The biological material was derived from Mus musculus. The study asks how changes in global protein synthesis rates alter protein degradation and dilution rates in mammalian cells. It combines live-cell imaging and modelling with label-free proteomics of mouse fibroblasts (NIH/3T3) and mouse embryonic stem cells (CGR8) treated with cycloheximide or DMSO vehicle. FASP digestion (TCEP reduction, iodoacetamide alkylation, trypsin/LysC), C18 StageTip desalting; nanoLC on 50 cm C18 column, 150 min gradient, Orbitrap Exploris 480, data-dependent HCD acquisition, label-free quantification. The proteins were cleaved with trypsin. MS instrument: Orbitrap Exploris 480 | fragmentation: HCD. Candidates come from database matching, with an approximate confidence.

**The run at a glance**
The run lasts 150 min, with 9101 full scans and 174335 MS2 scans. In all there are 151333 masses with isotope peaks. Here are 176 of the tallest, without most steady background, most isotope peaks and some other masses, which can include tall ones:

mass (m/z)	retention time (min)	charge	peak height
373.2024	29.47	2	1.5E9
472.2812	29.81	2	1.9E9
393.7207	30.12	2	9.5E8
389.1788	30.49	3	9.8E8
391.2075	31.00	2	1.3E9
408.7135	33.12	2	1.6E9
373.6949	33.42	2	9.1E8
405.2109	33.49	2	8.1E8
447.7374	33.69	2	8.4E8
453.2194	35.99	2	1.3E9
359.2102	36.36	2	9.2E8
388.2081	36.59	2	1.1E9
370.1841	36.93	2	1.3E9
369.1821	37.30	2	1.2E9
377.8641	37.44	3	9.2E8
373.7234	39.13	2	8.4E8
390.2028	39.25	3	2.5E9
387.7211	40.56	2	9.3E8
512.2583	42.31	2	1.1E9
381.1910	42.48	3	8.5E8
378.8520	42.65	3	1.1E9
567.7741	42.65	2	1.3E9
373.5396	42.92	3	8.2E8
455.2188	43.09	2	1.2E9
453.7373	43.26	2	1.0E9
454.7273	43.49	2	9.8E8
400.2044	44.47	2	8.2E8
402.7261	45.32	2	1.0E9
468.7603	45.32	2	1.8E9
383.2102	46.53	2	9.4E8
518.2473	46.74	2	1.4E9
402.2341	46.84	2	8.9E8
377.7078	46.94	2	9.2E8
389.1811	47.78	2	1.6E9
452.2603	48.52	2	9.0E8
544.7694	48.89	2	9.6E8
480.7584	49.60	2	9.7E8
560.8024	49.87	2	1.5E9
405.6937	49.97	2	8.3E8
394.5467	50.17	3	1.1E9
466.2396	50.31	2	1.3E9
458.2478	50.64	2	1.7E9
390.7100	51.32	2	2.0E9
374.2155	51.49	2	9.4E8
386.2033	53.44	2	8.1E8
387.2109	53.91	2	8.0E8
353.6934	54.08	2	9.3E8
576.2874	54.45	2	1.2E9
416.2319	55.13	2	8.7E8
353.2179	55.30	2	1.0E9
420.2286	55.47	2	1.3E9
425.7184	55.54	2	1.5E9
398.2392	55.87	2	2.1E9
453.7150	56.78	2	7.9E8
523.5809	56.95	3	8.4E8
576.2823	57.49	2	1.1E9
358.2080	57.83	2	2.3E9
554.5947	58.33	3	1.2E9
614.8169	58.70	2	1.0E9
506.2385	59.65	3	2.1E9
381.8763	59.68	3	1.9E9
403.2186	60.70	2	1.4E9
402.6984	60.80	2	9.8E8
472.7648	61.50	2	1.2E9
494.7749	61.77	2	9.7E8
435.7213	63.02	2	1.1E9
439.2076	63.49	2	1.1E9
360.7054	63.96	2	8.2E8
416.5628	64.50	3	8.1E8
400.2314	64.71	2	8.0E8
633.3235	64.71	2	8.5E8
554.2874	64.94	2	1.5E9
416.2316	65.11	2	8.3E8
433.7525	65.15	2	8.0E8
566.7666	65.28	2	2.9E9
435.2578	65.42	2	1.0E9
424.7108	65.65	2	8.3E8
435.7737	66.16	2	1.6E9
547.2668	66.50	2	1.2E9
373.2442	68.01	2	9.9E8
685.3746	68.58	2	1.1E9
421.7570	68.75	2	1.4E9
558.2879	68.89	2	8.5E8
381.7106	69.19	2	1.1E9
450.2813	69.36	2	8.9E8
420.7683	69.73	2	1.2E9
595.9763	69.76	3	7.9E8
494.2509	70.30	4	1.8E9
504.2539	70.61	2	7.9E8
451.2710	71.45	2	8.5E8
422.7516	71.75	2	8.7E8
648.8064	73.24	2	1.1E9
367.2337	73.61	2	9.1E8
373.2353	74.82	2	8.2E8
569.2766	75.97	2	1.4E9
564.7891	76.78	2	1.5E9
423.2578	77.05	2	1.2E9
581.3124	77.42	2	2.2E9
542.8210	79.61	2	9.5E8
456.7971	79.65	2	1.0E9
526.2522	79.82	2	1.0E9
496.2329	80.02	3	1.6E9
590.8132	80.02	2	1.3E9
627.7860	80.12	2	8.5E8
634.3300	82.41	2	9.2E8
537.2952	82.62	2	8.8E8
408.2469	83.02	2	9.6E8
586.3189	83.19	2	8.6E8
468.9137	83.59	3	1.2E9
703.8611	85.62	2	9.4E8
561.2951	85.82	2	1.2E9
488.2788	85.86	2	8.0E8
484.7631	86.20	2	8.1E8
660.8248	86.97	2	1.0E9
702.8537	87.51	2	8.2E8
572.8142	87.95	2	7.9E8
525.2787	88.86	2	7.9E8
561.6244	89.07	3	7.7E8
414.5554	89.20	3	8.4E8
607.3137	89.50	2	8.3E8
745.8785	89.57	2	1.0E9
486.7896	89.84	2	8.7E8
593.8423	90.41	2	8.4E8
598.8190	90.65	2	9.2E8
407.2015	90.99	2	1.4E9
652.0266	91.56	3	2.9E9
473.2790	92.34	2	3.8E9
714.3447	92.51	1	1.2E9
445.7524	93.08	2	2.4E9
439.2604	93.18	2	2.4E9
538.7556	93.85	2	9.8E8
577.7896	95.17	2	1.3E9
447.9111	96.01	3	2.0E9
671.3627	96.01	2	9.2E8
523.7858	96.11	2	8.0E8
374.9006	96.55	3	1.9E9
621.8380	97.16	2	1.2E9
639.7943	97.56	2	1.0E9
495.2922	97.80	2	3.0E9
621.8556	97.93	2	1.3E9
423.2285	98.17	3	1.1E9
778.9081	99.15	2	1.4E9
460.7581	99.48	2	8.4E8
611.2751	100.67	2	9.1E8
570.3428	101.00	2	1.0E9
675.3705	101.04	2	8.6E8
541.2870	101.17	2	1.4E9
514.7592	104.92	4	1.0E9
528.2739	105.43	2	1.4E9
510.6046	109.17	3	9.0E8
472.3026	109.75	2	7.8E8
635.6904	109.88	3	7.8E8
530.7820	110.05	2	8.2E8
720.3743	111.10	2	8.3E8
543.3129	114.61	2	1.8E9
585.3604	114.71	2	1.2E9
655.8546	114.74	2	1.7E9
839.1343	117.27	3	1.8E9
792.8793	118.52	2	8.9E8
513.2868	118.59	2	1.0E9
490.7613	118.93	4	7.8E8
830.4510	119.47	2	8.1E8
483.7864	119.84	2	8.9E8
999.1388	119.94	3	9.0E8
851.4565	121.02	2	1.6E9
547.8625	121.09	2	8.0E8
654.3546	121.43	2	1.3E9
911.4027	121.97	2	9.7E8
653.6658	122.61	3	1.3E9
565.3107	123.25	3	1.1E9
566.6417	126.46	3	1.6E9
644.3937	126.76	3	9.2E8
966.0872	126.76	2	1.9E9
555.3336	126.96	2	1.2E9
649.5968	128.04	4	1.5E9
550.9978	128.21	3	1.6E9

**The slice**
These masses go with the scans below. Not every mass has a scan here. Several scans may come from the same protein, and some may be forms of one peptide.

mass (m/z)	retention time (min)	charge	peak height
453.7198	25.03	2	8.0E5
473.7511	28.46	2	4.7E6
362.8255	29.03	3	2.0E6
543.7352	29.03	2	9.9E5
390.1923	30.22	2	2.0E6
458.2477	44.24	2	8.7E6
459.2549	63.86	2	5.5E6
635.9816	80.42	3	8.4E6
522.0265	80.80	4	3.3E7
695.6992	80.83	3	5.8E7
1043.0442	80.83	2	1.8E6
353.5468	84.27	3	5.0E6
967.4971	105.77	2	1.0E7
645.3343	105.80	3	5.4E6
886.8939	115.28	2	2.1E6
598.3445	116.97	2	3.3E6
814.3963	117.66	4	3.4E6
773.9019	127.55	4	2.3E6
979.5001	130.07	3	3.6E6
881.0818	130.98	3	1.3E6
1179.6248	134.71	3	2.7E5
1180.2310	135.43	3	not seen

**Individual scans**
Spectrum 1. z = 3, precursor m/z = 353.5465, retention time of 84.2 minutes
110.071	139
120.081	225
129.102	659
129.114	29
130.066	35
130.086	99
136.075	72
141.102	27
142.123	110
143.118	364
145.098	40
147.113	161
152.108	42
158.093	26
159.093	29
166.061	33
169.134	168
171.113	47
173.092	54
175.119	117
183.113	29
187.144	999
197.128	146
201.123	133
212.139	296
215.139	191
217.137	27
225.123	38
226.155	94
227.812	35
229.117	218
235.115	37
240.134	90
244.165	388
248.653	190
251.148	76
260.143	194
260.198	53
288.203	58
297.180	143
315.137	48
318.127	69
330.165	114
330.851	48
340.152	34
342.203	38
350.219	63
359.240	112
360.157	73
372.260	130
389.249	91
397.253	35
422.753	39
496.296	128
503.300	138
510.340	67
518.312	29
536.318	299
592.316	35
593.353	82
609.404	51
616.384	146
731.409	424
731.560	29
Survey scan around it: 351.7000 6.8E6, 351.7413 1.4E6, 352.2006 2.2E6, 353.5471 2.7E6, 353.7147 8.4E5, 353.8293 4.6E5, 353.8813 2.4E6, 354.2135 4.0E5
Fragment matches: 129.102 y1-H2O, 130.086 y1-NH3, 147.113 y1, 187.144 a2, 197.128 b2-H2O, 215.139 b2, 226.155 y2-H2O, 244.165 y2, 330.165 TLD internal, 342.203 LDL internal, 360.157 DLM internal, 372.260 y3, 422.753 y7++, 503.300 y4, 616.384 y5, 731.409 y6
Peptide candidates:
  LTLDLMKPK (confidence 99%)
Protein: Ankyrin repeat domain-containing protein 13A (Ankrd13a, Q80UP5)

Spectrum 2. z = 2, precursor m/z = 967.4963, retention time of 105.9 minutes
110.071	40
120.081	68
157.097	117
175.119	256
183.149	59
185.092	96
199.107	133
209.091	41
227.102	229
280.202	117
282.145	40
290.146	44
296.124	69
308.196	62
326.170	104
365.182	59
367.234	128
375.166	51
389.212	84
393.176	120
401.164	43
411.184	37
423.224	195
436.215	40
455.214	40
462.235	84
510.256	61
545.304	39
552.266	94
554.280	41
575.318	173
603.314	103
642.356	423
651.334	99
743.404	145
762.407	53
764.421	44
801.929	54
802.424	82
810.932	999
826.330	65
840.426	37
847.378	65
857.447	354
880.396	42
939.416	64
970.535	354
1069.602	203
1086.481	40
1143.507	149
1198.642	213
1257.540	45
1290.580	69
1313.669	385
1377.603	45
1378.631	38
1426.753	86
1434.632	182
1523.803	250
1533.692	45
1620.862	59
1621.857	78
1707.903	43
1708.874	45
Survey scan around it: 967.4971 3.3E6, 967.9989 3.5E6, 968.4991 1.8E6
Fragment matches: 157.097 GV internal, 175.119 y1, 185.092 PS internal, 199.107 a2, 209.091 b2-H2O, 227.102 b2, 282.145 PSP internal, 290.146 y2, 296.124 b3-H2O, 308.196 PPI internal, 326.170 PID internal, 389.212 y3, 393.176 b4-H2O, 411.184 b4, 423.224 PPID internal, 455.214 PIDE internal, 545.304 y5, 552.266 PPIDE internal, 554.280 PIDEV internal, 603.314 b6-H2O, 642.356 y6, 651.334 PPIDEV internal, 743.404 y7, 762.407 y14++, 801.929 y15-H2O++, 802.424 y15-NH3++, 810.932 y15++, 840.426 y8-NH3, 847.378 b8-H2O, 857.447 y8, 970.535 y9, 1069.602 y10, 1198.642 y11, 1313.669 y12, 1426.753 y13, 1523.803 y14, 1620.862 y15, 1621.857 y15 isotope, 1707.903 y16
Peptide candidates:
  EPSPPIDEVINTPGVVDR (confidence 99%)
Protein: Importin subunit alpha-7 (Kpna6, O35345)

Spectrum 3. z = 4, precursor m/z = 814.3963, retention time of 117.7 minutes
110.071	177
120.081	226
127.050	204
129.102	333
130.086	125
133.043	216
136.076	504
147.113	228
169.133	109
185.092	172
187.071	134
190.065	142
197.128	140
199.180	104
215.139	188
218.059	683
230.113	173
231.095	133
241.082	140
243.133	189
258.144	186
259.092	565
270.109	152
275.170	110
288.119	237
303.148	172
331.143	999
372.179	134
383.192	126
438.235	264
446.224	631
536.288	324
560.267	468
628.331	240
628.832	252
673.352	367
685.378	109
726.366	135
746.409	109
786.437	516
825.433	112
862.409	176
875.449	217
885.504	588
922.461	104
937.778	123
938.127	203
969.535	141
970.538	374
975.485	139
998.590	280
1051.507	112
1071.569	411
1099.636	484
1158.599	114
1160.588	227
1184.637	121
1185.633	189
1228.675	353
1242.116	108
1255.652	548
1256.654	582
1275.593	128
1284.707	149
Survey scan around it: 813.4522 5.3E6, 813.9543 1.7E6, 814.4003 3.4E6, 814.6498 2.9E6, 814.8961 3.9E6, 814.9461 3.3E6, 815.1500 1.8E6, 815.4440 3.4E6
Fragment matches: 110.071 imm H, 120.081 imm F, 129.102 y1-H2O, 130.086 y1-NH3, 133.043 a1, 136.076 imm Y, 147.113 y1, 190.065 a2, 218.059 b2, 258.144 y2-NH3, 275.170 y2, 303.148 a3, 331.143 b3, 438.235 y3, 922.461 y7, 937.778 y23+++, 975.485 y24+++, 1051.507 y8, 1275.593 y10
Peptide candidates:
  C[Carbamidomethyl]GLIEEAYGLDKIEFLQSHENQEIYQK (confidence 90%)
Protein: Importin subunit alpha-7 (Kpna6, O35345)

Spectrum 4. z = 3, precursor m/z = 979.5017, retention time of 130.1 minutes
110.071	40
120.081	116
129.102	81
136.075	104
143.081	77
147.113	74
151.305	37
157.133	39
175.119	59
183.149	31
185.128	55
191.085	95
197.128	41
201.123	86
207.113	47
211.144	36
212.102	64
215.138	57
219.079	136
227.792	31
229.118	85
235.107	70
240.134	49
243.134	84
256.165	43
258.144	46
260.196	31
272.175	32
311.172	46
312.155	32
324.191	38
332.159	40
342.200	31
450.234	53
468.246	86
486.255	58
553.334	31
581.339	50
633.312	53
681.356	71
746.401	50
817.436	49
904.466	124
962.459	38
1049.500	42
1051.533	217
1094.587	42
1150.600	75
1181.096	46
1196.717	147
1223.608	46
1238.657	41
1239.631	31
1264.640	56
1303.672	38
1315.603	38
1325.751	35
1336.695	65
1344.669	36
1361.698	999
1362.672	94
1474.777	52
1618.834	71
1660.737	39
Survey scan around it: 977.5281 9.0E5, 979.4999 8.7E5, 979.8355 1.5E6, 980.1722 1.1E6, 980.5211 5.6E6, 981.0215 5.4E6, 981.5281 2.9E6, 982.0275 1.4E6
Fragment matches: 129.102 y1-H2O, 136.075 imm Y, 147.113 y1, 191.085 a2, 219.079 b2, 260.196 y2, 332.159 b3, 1094.587 y10, 1223.608 y11, 1238.657 y22++, 1336.695 y12
Peptide candidates:
  SMLEAQQEALEELKLESAELYAEAIK (confidence 90%)
Protein: Large ribosomal subunit protein mL40 (Mrpl40, Q9Z2Q5)

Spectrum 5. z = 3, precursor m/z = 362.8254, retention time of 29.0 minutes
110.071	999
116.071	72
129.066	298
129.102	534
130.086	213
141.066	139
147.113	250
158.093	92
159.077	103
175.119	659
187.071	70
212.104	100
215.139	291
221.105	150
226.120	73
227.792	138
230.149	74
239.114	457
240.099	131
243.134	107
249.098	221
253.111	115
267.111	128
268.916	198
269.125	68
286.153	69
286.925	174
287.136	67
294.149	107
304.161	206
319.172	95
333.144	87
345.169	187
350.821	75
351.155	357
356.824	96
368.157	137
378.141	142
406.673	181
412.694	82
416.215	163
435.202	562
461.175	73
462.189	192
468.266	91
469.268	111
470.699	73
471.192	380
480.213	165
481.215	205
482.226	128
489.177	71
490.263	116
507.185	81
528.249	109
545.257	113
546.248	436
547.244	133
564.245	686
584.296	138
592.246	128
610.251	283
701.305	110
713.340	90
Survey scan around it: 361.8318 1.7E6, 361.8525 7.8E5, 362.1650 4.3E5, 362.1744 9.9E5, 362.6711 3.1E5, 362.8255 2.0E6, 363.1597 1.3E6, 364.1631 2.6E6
Fragment matches: 110.071 imm H, 158.093 y1-NH3, 175.119 y1, 239.114 b2-H2O, 240.099 b2-NH3, 249.098 EH-H2O internal, 253.111 b4-H2O++, 267.111 EH internal, 286.153 y2-H2O, 287.136 y2-NH3, 304.161 y2, 351.155 y5++, 356.824 p-H2O+++, 368.157 b3-H2O, 406.673 y6-H2O++, 435.202 y3, 470.699 y7-H2O++, 471.192 y7-NH3++, 564.245 y4, 701.305 y5
Peptide candidates:
  QQEHEMER (confidence 99%)
Protein: Large ribosomal subunit protein mL40 (Mrpl40, Q9Z2Q5)

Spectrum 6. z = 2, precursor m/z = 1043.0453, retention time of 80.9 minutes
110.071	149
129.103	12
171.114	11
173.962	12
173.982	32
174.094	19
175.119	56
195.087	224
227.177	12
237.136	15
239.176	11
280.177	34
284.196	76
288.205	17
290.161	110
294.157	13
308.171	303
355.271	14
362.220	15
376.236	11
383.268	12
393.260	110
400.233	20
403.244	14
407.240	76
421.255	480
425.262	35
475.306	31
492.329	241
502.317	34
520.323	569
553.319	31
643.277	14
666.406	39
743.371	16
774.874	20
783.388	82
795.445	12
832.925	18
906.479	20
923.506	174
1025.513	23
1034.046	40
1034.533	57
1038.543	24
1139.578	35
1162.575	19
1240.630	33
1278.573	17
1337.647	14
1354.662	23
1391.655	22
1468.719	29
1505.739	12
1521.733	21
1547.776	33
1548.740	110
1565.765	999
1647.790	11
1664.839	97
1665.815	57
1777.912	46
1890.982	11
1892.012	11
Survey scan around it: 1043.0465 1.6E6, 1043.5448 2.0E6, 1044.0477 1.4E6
Fragment matches: 110.071 imm H, 171.114 GL internal, 175.119 y1, 195.087 b2, 227.177 LL internal, 280.177 a3, 284.196 GLL internal, 288.205 y2, 290.161 b3-H2O, 308.171 b3, 383.268 GLLV internal, 393.260 a4, 403.244 b4-H2O, 421.255 b4, 425.262 y3, 492.329 a5, 502.317 b5-H2O, 520.323 b5, 553.319 y4, 666.406 y5, 774.874 y13-NH3++, 783.388 y13++, 795.445 y6, 832.925 y14++, 906.479 y7-NH3, 923.506 y7, 1034.046 p-H2O++, 1034.533 p-NH3++, 1038.543 y8, 1139.578 y9, 1162.575 b11, 1240.630 y10, 1337.647 y11-NH3, 1354.662 y11, 1468.719 y12, 1548.740 y13-NH3, 1565.765 y13, 1647.790 y14-NH3, 1664.839 y14, 1777.912 y15, 1890.982 y16
Peptide candidates:
  HGLLVPNNTTDQELQHIR (confidence 99%)
Protein: Eukaryotic translation initiation factor 6 (Eif6, O55135)

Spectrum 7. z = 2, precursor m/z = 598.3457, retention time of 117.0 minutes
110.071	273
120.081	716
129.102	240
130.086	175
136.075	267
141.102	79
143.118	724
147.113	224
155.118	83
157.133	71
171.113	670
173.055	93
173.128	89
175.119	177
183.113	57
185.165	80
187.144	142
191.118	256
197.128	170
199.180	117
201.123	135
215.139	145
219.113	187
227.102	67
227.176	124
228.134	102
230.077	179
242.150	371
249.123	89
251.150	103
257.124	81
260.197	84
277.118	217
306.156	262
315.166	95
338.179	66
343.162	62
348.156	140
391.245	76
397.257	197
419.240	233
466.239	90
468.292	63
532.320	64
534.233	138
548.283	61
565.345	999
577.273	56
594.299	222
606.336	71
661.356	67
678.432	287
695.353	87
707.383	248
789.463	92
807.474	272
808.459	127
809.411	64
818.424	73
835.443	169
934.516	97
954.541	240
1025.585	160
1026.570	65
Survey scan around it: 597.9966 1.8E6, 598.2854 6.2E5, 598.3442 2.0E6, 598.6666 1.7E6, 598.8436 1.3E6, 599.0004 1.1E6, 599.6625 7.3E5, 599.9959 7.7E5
Fragment matches: 110.071 imm H, 120.081 imm F, 129.102 y1-H2O, 130.086 y1-NH3, 143.118 a2, 147.113 y1, 171.113 b2, 191.118 AF-CO internal, 219.113 AF internal, 242.150 b3, 249.123 FE-CO internal, 251.150 HI internal, 260.197 y2, 277.118 FE internal, 306.156 PAH internal, 348.156 AFE internal, 397.257 y3, 419.240 IPAH internal, 468.292 y4, 565.345 y5, 678.432 y6, 789.463 y7-H2O, 807.474 y7, 954.541 y8, 1025.585 y9
Peptide candidates:
  GLAFEIPAHIK (confidence 99%)
Protein: ATP-dependent RNA helicase DDX1 (Ddx1, Q91VR5)

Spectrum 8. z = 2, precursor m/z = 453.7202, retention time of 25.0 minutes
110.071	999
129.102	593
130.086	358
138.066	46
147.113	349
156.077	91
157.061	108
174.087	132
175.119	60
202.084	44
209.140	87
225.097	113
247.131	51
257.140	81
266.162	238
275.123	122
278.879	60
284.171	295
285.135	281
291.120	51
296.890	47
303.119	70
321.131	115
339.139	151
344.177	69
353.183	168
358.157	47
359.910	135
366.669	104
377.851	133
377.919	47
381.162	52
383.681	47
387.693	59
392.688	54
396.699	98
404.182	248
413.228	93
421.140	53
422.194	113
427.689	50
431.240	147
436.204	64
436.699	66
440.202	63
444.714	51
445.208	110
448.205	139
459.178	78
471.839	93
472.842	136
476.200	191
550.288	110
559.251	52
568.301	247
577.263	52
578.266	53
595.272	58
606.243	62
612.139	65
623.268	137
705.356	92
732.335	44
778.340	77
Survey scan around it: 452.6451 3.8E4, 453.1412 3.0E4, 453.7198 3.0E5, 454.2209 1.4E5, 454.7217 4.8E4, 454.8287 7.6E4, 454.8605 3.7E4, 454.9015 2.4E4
Fragment matches: 110.071 imm H, 129.102 y1-H2O, 130.086 y1-NH3, 147.113 y1, 174.087 a2, 202.084 b2, 225.097 SH internal, 247.131 HH-CO internal, 257.140 HF-CO internal, 266.162 y2-H2O, 275.123 HH internal, 284.171 y2, 285.135 HF internal, 321.131 b3-H2O, 339.139 b3, 353.183 y5++, 387.693 y6-H2O++, 396.699 y6++, 413.228 y3-H2O, 422.194 HHF internal, 431.240 y3, 444.714 p-H2O++, 445.208 p-NH3++, 448.205 a4, 459.178 b4-NH3, 476.200 b4, 550.288 y4-H2O, 559.251 HHFH internal, 568.301 y4, 595.272 a5, 606.243 b5-NH3, 623.268 b5, 705.356 y5
Peptide candidates:
  NSHHFHK (confidence 99%)
Protein: Wings apart-like protein homolog (Wapl, Q65Z40)

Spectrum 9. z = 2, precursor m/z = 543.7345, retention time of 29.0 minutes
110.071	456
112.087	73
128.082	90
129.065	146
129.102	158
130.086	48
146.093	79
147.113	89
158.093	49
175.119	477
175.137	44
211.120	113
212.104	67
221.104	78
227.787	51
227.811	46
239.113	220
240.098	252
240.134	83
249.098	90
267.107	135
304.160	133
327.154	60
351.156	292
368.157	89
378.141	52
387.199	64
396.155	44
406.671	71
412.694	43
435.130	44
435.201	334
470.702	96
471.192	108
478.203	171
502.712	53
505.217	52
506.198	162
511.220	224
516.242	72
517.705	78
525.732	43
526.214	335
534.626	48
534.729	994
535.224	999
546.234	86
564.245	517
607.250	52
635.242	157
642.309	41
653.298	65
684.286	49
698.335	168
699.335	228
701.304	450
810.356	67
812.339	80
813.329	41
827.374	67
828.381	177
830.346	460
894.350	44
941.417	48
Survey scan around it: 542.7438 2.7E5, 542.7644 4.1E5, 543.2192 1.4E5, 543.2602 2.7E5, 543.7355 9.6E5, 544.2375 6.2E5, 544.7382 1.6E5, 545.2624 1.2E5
Same neutral mass as scan 5, in a different charge state and at about the same time. Shared peaks include that scan's y1, y2, y3, y4, y5 and y5++.
Fragment matches: 110.071 imm H, 112.087 imm R-NH3, 158.093 y1-NH3, 175.119 y1, 239.113 b2-H2O, 240.098 b2-NH3, 249.098 EH-H2O internal, 267.107 EH internal, 304.160 y2, 351.156 y5++, 368.157 b3-H2O, 378.141 EHE-H2O internal, 396.155 EHE internal, 406.671 y6-H2O++, 435.201 y3, 470.702 y7-H2O++, 471.192 y7-NH3++, 505.217 b4-H2O, 506.198 b4-NH3, 534.729 p-H2O++, 535.224 p-NH3++, 546.234 y4-H2O, 564.245 y4, 635.242 b5-NH3, 701.304 y5, 812.339 y6-H2O, 830.346 y6, 894.350 b7-H2O
Peptide candidates:
  QQEHEMER (confidence 99%)
Protein: Large ribosomal subunit protein mL40 (Mrpl40, Q9Z2Q5)

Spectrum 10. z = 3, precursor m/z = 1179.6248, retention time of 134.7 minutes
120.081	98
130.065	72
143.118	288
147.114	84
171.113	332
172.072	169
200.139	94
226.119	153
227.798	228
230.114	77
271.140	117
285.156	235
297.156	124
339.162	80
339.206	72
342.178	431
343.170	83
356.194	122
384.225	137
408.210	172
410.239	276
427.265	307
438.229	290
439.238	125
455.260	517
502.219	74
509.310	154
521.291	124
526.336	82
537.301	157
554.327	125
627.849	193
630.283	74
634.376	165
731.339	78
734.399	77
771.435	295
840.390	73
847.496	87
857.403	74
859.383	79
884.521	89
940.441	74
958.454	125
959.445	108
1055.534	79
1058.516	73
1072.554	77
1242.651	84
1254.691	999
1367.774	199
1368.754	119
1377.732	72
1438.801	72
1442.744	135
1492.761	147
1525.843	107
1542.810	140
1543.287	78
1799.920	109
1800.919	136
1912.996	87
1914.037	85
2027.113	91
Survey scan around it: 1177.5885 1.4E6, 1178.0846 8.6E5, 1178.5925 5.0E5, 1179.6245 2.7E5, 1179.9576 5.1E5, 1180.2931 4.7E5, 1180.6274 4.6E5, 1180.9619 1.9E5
Fragment matches: 143.118 a2, 147.114 y1, 171.113 b2, 172.072 GN internal, 200.139 a3, 230.114 QT internal, 271.140 VGN internal, 285.156 GNI internal, 342.178 b4, 384.225 VGNI internal, 408.210 y4, 427.265 a5, 438.229 b5-NH3, 455.260 b5, 521.291 y5, 526.336 a6, 537.301 b6-NH3, 554.327 b6, 627.849 y11++, 634.376 y6, 734.399 PC[Carbamidomethyl]LLHL internal, 771.435 y7, 884.521 y8, 1055.534 b11, 1254.691 y11, 1367.774 y12, 1438.801 y13, 1525.843 y14, 1799.920 y16, 1800.919 y16 isotope, 1912.996 y17
Peptide candidates:
  AVGNIVTGDDIQTQVILNC[Carbamidomethyl]SALPC[Carbamidomethyl]LLHLLSSSK (confidence 99%)
Protein: Importin subunit alpha-7 (Kpna6, O35345)

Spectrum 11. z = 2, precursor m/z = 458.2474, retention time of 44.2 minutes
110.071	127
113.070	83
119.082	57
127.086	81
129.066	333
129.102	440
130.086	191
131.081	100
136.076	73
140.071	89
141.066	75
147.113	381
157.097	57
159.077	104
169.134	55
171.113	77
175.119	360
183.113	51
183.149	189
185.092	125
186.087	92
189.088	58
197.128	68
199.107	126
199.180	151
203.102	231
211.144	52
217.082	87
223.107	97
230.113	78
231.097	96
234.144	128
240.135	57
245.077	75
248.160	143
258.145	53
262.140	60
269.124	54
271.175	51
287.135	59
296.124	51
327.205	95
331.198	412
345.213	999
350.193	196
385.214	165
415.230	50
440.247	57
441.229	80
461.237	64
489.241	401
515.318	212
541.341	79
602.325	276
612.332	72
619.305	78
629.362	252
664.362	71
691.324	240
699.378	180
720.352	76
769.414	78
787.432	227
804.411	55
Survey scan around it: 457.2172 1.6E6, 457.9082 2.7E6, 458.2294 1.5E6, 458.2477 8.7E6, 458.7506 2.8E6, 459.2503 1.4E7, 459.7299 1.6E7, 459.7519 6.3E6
Fragment matches: 129.066 b2, 129.102 y1-H2O, 130.086 y1-NH3, 147.113 y1, 186.087 b3, 230.113 AGT internal, 248.160 y2, 269.124 b4-H2O, 287.135 b4, 327.205 y3-H2O, 345.213 y3, 385.214 y8-H2O++, 515.318 y5, 612.332 y6-NH3, 629.362 y6, 769.414 y8-H2O, 787.432 y8
Peptide candidates:
  GAGTNGLPTK (confidence 99%)
Protein: UPF0729 protein C18orf32 homolog (Q91WE4)

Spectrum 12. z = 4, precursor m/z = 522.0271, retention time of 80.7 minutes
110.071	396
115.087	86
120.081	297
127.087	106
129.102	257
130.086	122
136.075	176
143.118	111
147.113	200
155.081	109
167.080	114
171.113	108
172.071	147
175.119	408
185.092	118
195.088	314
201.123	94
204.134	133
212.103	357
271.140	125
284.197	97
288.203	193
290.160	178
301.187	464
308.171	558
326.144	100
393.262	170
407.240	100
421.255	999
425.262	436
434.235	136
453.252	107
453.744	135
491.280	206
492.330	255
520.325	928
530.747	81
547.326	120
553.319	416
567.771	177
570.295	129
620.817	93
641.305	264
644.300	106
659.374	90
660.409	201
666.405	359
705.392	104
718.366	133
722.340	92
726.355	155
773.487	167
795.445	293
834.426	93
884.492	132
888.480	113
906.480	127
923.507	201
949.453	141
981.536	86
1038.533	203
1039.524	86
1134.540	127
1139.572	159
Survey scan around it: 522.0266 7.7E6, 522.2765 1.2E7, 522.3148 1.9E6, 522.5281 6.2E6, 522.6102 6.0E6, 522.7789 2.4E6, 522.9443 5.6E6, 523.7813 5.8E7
The same neutral mass as scan 6, in a different charge state and at about the same time. The peaks in common include that scan's y2, y3, y4, y5, y6, y7, y8 and y9.
Fragment matches: 110.071 imm H, 143.118 GL-CO internal, 171.113 GL internal, 175.119 y1, 195.088 b2, 212.103 PN internal, 284.197 GLL internal, 288.203 y2, 290.160 b3-H2O, 308.171 b3, 326.144 PNN internal, 393.262 a4, 421.255 b4, 425.262 y3, 453.252 y7-H2O++, 453.744 y7-NH3++, 492.330 a5, 520.325 b5, 553.319 y4, 570.295 y9++, 620.817 y10++, 666.405 y5, 726.355 y12-NH3++, 795.445 y6, 906.480 y7-NH3, 923.507 y7, 1038.533 y8, 1139.572 y9
Peptide candidates:
  HGLLVPNNTTDQELQHIR (confidence 99%)
Protein: Eukaryotic translation initiation factor 6 (Eif6, O55135)

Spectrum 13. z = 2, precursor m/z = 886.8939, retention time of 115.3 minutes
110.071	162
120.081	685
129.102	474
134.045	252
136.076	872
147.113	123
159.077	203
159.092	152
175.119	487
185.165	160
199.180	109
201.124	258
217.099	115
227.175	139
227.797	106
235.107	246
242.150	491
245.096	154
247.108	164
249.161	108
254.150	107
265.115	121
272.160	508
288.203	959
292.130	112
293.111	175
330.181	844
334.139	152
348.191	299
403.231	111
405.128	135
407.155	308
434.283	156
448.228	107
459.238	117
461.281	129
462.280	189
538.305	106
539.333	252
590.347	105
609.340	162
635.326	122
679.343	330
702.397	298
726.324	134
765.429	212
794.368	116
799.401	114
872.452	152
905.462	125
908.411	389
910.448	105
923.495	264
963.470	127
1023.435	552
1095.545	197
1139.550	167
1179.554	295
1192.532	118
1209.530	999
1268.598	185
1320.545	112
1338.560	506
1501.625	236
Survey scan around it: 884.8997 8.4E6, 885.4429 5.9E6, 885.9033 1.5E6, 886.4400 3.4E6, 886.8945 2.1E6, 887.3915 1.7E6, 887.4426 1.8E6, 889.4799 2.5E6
Fragment matches: 120.081 imm F, 136.076 imm Y, 159.077 b2, 159.092 imm W, 175.119 y1, 254.150 b3-H2O, 272.160 b3, 288.203 y2, 293.111 YE internal, 403.231 y3, 679.343 y5, 794.368 y6, 908.411 y7, 1023.435 y8, 1320.545 y10-H2O, 1338.560 y10, 1501.625 y11
Peptide candidates:
  TGLYEWDNDFEDIR (confidence 99%)
Protein: Wings apart-like protein homolog (Wapl, Q65Z40)

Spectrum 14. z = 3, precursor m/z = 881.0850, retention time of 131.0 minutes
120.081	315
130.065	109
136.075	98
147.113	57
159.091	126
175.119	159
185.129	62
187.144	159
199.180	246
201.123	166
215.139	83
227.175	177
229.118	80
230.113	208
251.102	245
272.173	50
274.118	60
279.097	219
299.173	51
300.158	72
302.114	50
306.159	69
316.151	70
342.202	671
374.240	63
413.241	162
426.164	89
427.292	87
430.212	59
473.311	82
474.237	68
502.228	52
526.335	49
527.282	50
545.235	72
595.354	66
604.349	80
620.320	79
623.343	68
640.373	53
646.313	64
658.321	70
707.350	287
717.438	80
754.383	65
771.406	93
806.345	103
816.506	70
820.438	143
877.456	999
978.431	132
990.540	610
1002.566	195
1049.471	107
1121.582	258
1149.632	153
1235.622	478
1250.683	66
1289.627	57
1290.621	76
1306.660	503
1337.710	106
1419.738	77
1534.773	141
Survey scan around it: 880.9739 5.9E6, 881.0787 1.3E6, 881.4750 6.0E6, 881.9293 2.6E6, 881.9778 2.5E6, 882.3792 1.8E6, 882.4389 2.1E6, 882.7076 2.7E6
Fragment matches: 136.075 imm Y, 159.091 imm W, 175.119 y1, 187.144 a2, 215.139 b2, 646.313 y6, 806.345 y7, 978.431 y9, 1049.471 y10, 1290.621 y13
Peptide candidates:
  TIYDVAWC[Carbamidomethyl]QLTGALATAC[Carbamidomethyl]GDDAIR (confidence 90%)
Protein: Probable cytosolic iron-sulfur protein assembly protein CIAO1 (Ciao1, Q99KN2)
Likely interfering peptide: DYFSTFGEVLMVQVK, charge 2, m/z 881.94; its peaks: 147.113 y1, 279.097 b2, 374.240 y3, 426.164 b3, 473.311 y4, 604.349 y5, 816.506 y7, 1002.566 y9, 1149.632 y10, 1250.683 y11, 1337.710 y12

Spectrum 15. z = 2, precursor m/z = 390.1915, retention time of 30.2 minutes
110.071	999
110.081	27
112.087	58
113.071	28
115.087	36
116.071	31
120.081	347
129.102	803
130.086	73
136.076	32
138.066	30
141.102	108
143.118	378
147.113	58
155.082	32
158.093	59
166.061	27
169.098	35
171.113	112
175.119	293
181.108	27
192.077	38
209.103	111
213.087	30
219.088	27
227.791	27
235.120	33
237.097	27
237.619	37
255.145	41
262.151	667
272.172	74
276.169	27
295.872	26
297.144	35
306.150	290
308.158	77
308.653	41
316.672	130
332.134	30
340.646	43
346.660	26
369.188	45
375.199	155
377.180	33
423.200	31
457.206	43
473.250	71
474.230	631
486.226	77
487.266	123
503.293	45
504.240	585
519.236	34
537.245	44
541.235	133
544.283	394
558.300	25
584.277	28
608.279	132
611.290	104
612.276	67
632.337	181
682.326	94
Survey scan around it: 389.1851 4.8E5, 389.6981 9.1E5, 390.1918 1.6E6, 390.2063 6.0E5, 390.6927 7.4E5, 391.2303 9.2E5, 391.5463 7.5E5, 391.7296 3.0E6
Fragment matches: 110.071 imm H, 112.087 imm R-NH3, 141.102 a2, 158.093 y1-NH3, 169.098 b2, 175.119 y1, 181.108 AH-CO internal, 209.103 AH internal, 213.087 PD internal, 235.120 HP internal, 237.619 y4++, 262.151 y2, 297.144 y5-H2O++, 377.180 y3, 457.206 y4-NH3, 474.230 y4, 611.290 y5, 682.326 y6
Peptide candidates:
  PAHPDSR (confidence 99%)
Protein: Probable cytosolic iron-sulfur protein assembly protein CIAO1 (Ciao1, Q99KN2)

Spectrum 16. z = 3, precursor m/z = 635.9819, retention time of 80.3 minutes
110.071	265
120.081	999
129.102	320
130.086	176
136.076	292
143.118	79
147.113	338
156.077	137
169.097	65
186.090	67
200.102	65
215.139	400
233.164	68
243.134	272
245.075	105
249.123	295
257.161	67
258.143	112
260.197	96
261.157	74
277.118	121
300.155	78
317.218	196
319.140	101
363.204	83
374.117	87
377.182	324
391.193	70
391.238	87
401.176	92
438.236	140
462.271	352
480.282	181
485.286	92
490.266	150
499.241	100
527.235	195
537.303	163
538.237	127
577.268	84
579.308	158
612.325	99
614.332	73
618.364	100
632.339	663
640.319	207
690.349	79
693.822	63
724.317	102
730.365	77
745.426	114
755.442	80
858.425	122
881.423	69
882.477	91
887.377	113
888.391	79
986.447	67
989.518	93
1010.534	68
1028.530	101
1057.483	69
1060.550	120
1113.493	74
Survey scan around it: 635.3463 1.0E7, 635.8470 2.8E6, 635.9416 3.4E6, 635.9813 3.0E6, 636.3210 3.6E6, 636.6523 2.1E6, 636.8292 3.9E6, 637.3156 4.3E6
Fragment matches: 110.071 imm H, 120.081 imm F, 129.102 y1-H2O, 130.086 y1-NH3, 136.076 imm Y, 147.113 y1, 215.139 a2, 243.134 b2, 257.161 y2-H2O, 258.143 y2-NH3, 438.236 y3, 693.822 y11-NH3++
Peptide candidates:
  IEFLQSHENQEIYQK (confidence 60%)
Protein: Importin subunit alpha-7 (Kpna6, O35345) (or a close relative), if the peptide is right

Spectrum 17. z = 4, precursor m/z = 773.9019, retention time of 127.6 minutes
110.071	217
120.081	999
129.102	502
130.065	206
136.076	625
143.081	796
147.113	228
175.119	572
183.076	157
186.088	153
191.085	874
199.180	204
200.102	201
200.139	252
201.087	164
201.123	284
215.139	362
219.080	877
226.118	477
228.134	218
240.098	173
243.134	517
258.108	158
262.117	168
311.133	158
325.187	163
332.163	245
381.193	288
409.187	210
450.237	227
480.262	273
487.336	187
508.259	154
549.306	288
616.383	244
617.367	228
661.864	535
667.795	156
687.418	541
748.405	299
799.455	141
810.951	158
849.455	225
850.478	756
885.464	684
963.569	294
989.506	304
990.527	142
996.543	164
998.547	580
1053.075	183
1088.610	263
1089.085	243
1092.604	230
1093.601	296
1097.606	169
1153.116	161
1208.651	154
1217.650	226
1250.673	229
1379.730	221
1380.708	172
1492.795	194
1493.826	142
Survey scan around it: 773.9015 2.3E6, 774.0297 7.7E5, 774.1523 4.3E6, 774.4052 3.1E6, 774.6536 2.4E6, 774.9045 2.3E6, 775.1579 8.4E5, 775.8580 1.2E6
Against scan 4, this peptide measures about 156.10 Da heavier. Recurring here: that scan's b2 and b3. Shifted by that mass: scan 4's y10 to 1250.673 (y11 here), y11 to 1379.730 (y12 here), y12 to 1492.795 (y13 here).
Fragment matches: 136.076 imm Y, 175.119 y1, 191.085 a2, 200.139 y3-NH3++, 219.080 b2, 332.163 b3, 487.336 y4, 616.383 y5, 687.418 y6, 810.951 y14++, 850.478 y7, 963.569 y8, 996.543 y17++, 1053.075 y18++, 1088.610 y19++, 1092.604 y9, 1093.601 y9 isotope, 1153.116 y20++, 1208.651 y21-NH3++, 1250.673 y11, 1379.730 y12, 1492.795 y13
Peptide candidates:
  SMLEAQQEALEELKLESAELYAEAIKR (confidence 99%)
Protein: Large ribosomal subunit protein mL40 (Mrpl40, Q9Z2Q5)

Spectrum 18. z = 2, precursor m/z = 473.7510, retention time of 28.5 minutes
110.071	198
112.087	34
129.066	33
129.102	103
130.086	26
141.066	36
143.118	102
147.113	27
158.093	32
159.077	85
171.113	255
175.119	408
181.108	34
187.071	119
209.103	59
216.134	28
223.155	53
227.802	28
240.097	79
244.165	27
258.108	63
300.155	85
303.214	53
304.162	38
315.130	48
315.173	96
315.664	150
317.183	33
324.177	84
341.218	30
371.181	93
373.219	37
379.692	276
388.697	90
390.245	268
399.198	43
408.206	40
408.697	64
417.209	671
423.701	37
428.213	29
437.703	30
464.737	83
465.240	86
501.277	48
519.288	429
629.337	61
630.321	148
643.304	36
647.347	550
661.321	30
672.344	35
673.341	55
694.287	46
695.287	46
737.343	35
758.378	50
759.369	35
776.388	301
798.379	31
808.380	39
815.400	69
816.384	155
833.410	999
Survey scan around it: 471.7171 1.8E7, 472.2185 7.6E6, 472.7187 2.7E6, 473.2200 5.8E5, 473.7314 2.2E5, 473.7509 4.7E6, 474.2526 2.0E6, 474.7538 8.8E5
Fragment matches: 112.087 imm R-NH3, 143.118 a2, 158.093 y1-NH3, 159.077 GE-CO internal, 171.113 b2, 175.119 y1, 187.071 GE internal, 216.134 SK internal, 240.097 EQ-H2O internal, 258.108 EQ internal, 300.155 b3, 303.214 y2, 315.130 GEQ internal, 315.173 y5-H2O++, 315.664 y5-NH3++, 324.177 y5++, 373.219 y3-NH3, 379.692 y6-H2O++, 388.697 y6++, 390.245 y3, 408.206 y7-H2O++, 408.697 y7-NH3++, 417.209 y7++, 428.213 b4, 465.240 p-NH3++, 501.277 y4-H2O, 519.288 y4, 629.337 y5-H2O, 630.321 y5-NH3, 647.347 y5, 758.378 y6-H2O, 759.369 y6-NH3, 776.388 y6, 815.400 y7-H2O, 816.384 y7-NH3, 833.410 y7
Peptide candidates:
  LGEQESKR (confidence 99%)
Protein: Importin subunit alpha-7 (Kpna6, O35345)

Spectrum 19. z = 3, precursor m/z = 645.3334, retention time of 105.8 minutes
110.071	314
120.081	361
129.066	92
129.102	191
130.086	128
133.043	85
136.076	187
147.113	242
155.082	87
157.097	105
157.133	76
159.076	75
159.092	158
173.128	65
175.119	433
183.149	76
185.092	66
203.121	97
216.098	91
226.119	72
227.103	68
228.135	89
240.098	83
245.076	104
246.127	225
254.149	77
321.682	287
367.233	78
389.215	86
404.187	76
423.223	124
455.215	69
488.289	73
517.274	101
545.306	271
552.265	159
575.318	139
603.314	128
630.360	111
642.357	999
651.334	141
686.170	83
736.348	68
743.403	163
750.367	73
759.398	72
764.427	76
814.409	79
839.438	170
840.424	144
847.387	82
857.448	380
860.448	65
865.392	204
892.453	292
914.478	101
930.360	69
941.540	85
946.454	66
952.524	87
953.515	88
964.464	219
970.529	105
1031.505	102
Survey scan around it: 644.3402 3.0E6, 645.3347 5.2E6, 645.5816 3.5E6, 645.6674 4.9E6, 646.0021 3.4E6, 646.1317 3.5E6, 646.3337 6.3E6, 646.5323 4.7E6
The same neutral mass as scan 2, in a different charge state and at about the same time. Shared peaks include that scan's b2, y1, y3, y5, y6, y7, y8 and y9.
Fragment matches: 129.102 GV-CO internal, 155.082 PG internal, 157.097 GV internal, 175.119 y1, 185.092 PS internal, 216.098 NT internal, 227.103 b2, 228.135 IN internal, 245.076 DE internal, 254.149 PGV internal, 321.682 y6++, 389.215 y3, 423.223 PPID internal, 455.215 PIDE internal, 545.306 y5, 552.265 PPIDE internal, 603.314 b6-H2O, 642.357 y6, 651.334 PPIDEV internal, 736.348 b7, 743.403 y7, 839.438 y8-H2O, 840.424 y8-NH3, 847.387 b8-H2O, 857.448 y8, 865.392 b8, 946.454 b9-H2O, 952.524 y9-H2O, 964.464 b9, 970.529 y9
Peptide candidates:
  EPSPPIDEVINTPGVVDR (confidence 99%)
Protein: Importin subunit alpha-7 (Kpna6, O35345)

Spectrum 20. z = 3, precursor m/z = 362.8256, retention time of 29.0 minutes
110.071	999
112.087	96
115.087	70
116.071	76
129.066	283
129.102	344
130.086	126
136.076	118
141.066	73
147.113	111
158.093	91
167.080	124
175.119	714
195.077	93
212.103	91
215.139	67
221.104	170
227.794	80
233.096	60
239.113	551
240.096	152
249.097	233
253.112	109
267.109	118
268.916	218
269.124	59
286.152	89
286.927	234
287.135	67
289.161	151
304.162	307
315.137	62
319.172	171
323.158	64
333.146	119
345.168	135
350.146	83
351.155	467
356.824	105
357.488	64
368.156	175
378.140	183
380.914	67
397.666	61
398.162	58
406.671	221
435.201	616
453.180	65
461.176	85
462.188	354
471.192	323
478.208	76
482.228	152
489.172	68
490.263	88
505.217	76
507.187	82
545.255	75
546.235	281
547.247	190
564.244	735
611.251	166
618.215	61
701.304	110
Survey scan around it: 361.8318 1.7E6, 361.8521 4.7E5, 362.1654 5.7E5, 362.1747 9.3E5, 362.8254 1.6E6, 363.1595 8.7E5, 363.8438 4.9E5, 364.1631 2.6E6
The same neutral mass as scan 9, at another charge and at about the same time. Shared peaks include scan 9's y1, y2, y3, y4, y5 and y5++.
Fragment matches: 110.071 imm H, 112.087 imm R-NH3, 158.093 y1-NH3, 175.119 y1, 239.113 b2-H2O, 240.096 b2-NH3, 249.097 EH-H2O internal, 253.112 b4-H2O++, 267.109 EH internal, 286.152 y2-H2O, 287.135 y2-NH3, 304.162 y2, 351.155 y5++, 356.824 p-H2O+++, 368.156 b3-H2O, 406.671 y6-H2O++, 435.201 y3, 471.192 y7-NH3++, 505.217 b4-H2O, 546.235 y4-H2O, 564.244 y4, 701.304 y5
Peptide candidates:
  QQEHEMER (confidence 99%)
Protein: Large ribosomal subunit protein mL40 (Mrpl40, Q9Z2Q5)

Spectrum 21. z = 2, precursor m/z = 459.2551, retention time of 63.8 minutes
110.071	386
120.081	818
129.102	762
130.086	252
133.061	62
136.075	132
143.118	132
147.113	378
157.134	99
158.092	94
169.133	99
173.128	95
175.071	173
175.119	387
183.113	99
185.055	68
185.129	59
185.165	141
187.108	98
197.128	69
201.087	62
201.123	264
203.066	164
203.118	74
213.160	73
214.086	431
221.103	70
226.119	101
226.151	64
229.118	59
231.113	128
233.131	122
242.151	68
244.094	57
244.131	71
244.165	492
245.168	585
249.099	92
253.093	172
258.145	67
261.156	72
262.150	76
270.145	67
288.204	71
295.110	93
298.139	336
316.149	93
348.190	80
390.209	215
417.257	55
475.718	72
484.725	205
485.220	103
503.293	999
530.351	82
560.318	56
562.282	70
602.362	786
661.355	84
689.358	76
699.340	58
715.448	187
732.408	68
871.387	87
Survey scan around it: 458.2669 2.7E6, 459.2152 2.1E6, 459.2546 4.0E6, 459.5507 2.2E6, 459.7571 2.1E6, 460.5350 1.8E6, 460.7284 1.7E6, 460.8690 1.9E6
Fragment matches: 158.092 y1-NH3, 175.071 a2, 175.119 y1, 185.055 b2-H2O, 203.066 b2, 262.150 y2, 298.139 b3-H2O, 316.149 b3, 390.209 y3, 503.293 y4, 602.362 y5, 715.448 y6
Peptide candidates:
  DSLVLQSR (confidence 99%)
Protein: Probable cytosolic iron-sulfur protein assembly protein CIAO1 (Ciao1, Q99KN2)

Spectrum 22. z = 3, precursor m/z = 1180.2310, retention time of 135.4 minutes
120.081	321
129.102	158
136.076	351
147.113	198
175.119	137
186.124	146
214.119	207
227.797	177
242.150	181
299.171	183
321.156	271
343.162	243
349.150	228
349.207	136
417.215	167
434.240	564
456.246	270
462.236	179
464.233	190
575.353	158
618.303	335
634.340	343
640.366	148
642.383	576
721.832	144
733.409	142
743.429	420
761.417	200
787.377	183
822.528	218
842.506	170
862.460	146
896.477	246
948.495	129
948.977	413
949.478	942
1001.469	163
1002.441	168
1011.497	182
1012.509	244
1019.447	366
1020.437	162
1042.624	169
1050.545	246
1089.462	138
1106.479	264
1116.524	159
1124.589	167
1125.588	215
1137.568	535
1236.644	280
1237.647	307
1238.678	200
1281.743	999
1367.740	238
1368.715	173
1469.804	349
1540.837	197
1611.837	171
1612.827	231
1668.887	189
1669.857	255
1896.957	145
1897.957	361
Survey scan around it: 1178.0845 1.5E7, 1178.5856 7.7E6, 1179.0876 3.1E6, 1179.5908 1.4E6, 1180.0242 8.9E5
Fragment matches: 120.081 imm F, 136.076 imm Y, 175.119 y1, 186.124 a2, 214.119 b2, 343.162 b3, 456.246 b4, 575.353 y5, 761.417 y7, 862.460 y8, 1050.545 y10, 1137.568 y11, 1236.644 y12, 1237.647 y12 isotope
Peptide candidates:
  NVELINEEAAMFDSLLM[Oxidation]DSYVSSTTGESVITR picked at isotope +1 (confidence 65%)
  NVELINEEAAM[Oxidation]FDSLLMDSYVSSTTGESVITR picked at isotope +1 (confidence 20%)
These differ only in where the modification sits.
Protein: Importin subunit alpha-7 (Kpna6, O35345)

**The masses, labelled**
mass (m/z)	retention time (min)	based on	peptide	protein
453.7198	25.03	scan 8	NSHHFHK	Wapl
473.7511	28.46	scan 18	LGEQESKR	Kpna6
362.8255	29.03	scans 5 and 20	QQEHEMER	Mrpl40
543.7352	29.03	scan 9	QQEHEMER	Mrpl40
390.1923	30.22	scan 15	PAHPDSR	Ciao1
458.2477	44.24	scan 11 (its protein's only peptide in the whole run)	GAGTNGLPTK	UPF0729 protein C18orf32 homolog (Q91WE4) (rests on one peptide)
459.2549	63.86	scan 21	DSLVLQSR	Ciao1
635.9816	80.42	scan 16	IEFLQSHENQEIYQK (uncertain)	Kpna6 (or a close relative), if the peptide is right
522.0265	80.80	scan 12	HGLLVPNNTTDQELQHIR	Eif6
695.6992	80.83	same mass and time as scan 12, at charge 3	HGLLVPNNTTDQELQHIR	Eif6
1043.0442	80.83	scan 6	HGLLVPNNTTDQELQHIR	Eif6
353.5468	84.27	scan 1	LTLDLMKPK	Ankrd13a
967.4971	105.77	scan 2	EPSPPIDEVINTPGVVDR	Kpna6
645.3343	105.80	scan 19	EPSPPIDEVINTPGVVDR	Kpna6
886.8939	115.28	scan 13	TGLYEWDNDFEDIR	Wapl
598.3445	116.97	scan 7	GLAFEIPAHIK	Ddx1
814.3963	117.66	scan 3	C[Carbamidomethyl]GLIEEAYGLDKIEFLQSHENQEIYQK	Kpna6
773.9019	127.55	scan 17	SMLEAQQEALEELKLESAELYAEAIKR	Mrpl40
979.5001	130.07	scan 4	SMLEAQQEALEELKLESAELYAEAIK	Mrpl40
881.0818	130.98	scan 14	TIYDVAWC[Carbamidomethyl]QLTGALATAC[Carbamidomethyl]GDDAIR	Ciao1
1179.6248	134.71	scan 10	AVGNIVTGDDIQTQVILNC[Carbamidomethyl]SALPC[Carbamidomethyl]LLHLLSSSK	Kpna6
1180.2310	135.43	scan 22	NVELINEEAAMFDSLLM[Oxidation]DSYVSSTTGESVITR picked at isotope +1 (site uncertain)	Kpna6

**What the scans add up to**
- Scans 2, 3, 10, 18, 19 and 22: 5 peptides of Importin subunit alpha-7 (Kpna6, O35345). These scans cover residues 52-83, 111-128, 317-349, 451-458 and 467-493 of its 536 residues. Scan 16 may belong here too.
- Scans 4, 5, 9, 17 and 20: 3 peptides of Large ribosomal subunit protein mL40 (Mrpl40, Q9Z2Q5). These scans cover residues 126-133 and 138-164 of its 206 residues.
- Scans 8 and 13: 2 peptides of Wings apart-like protein homolog (Wapl, Q65Z40). These scans cover residues 179-185 and 239-252 of its 1200 residues.
- Scans 14, 15 and 21: 3 peptides of Probable cytosolic iron-sulfur protein assembly protein CIAO1 (Ciao1, Q99KN2). These scans cover residues 3-10, 12-18 and 254-277 of its 339 residues.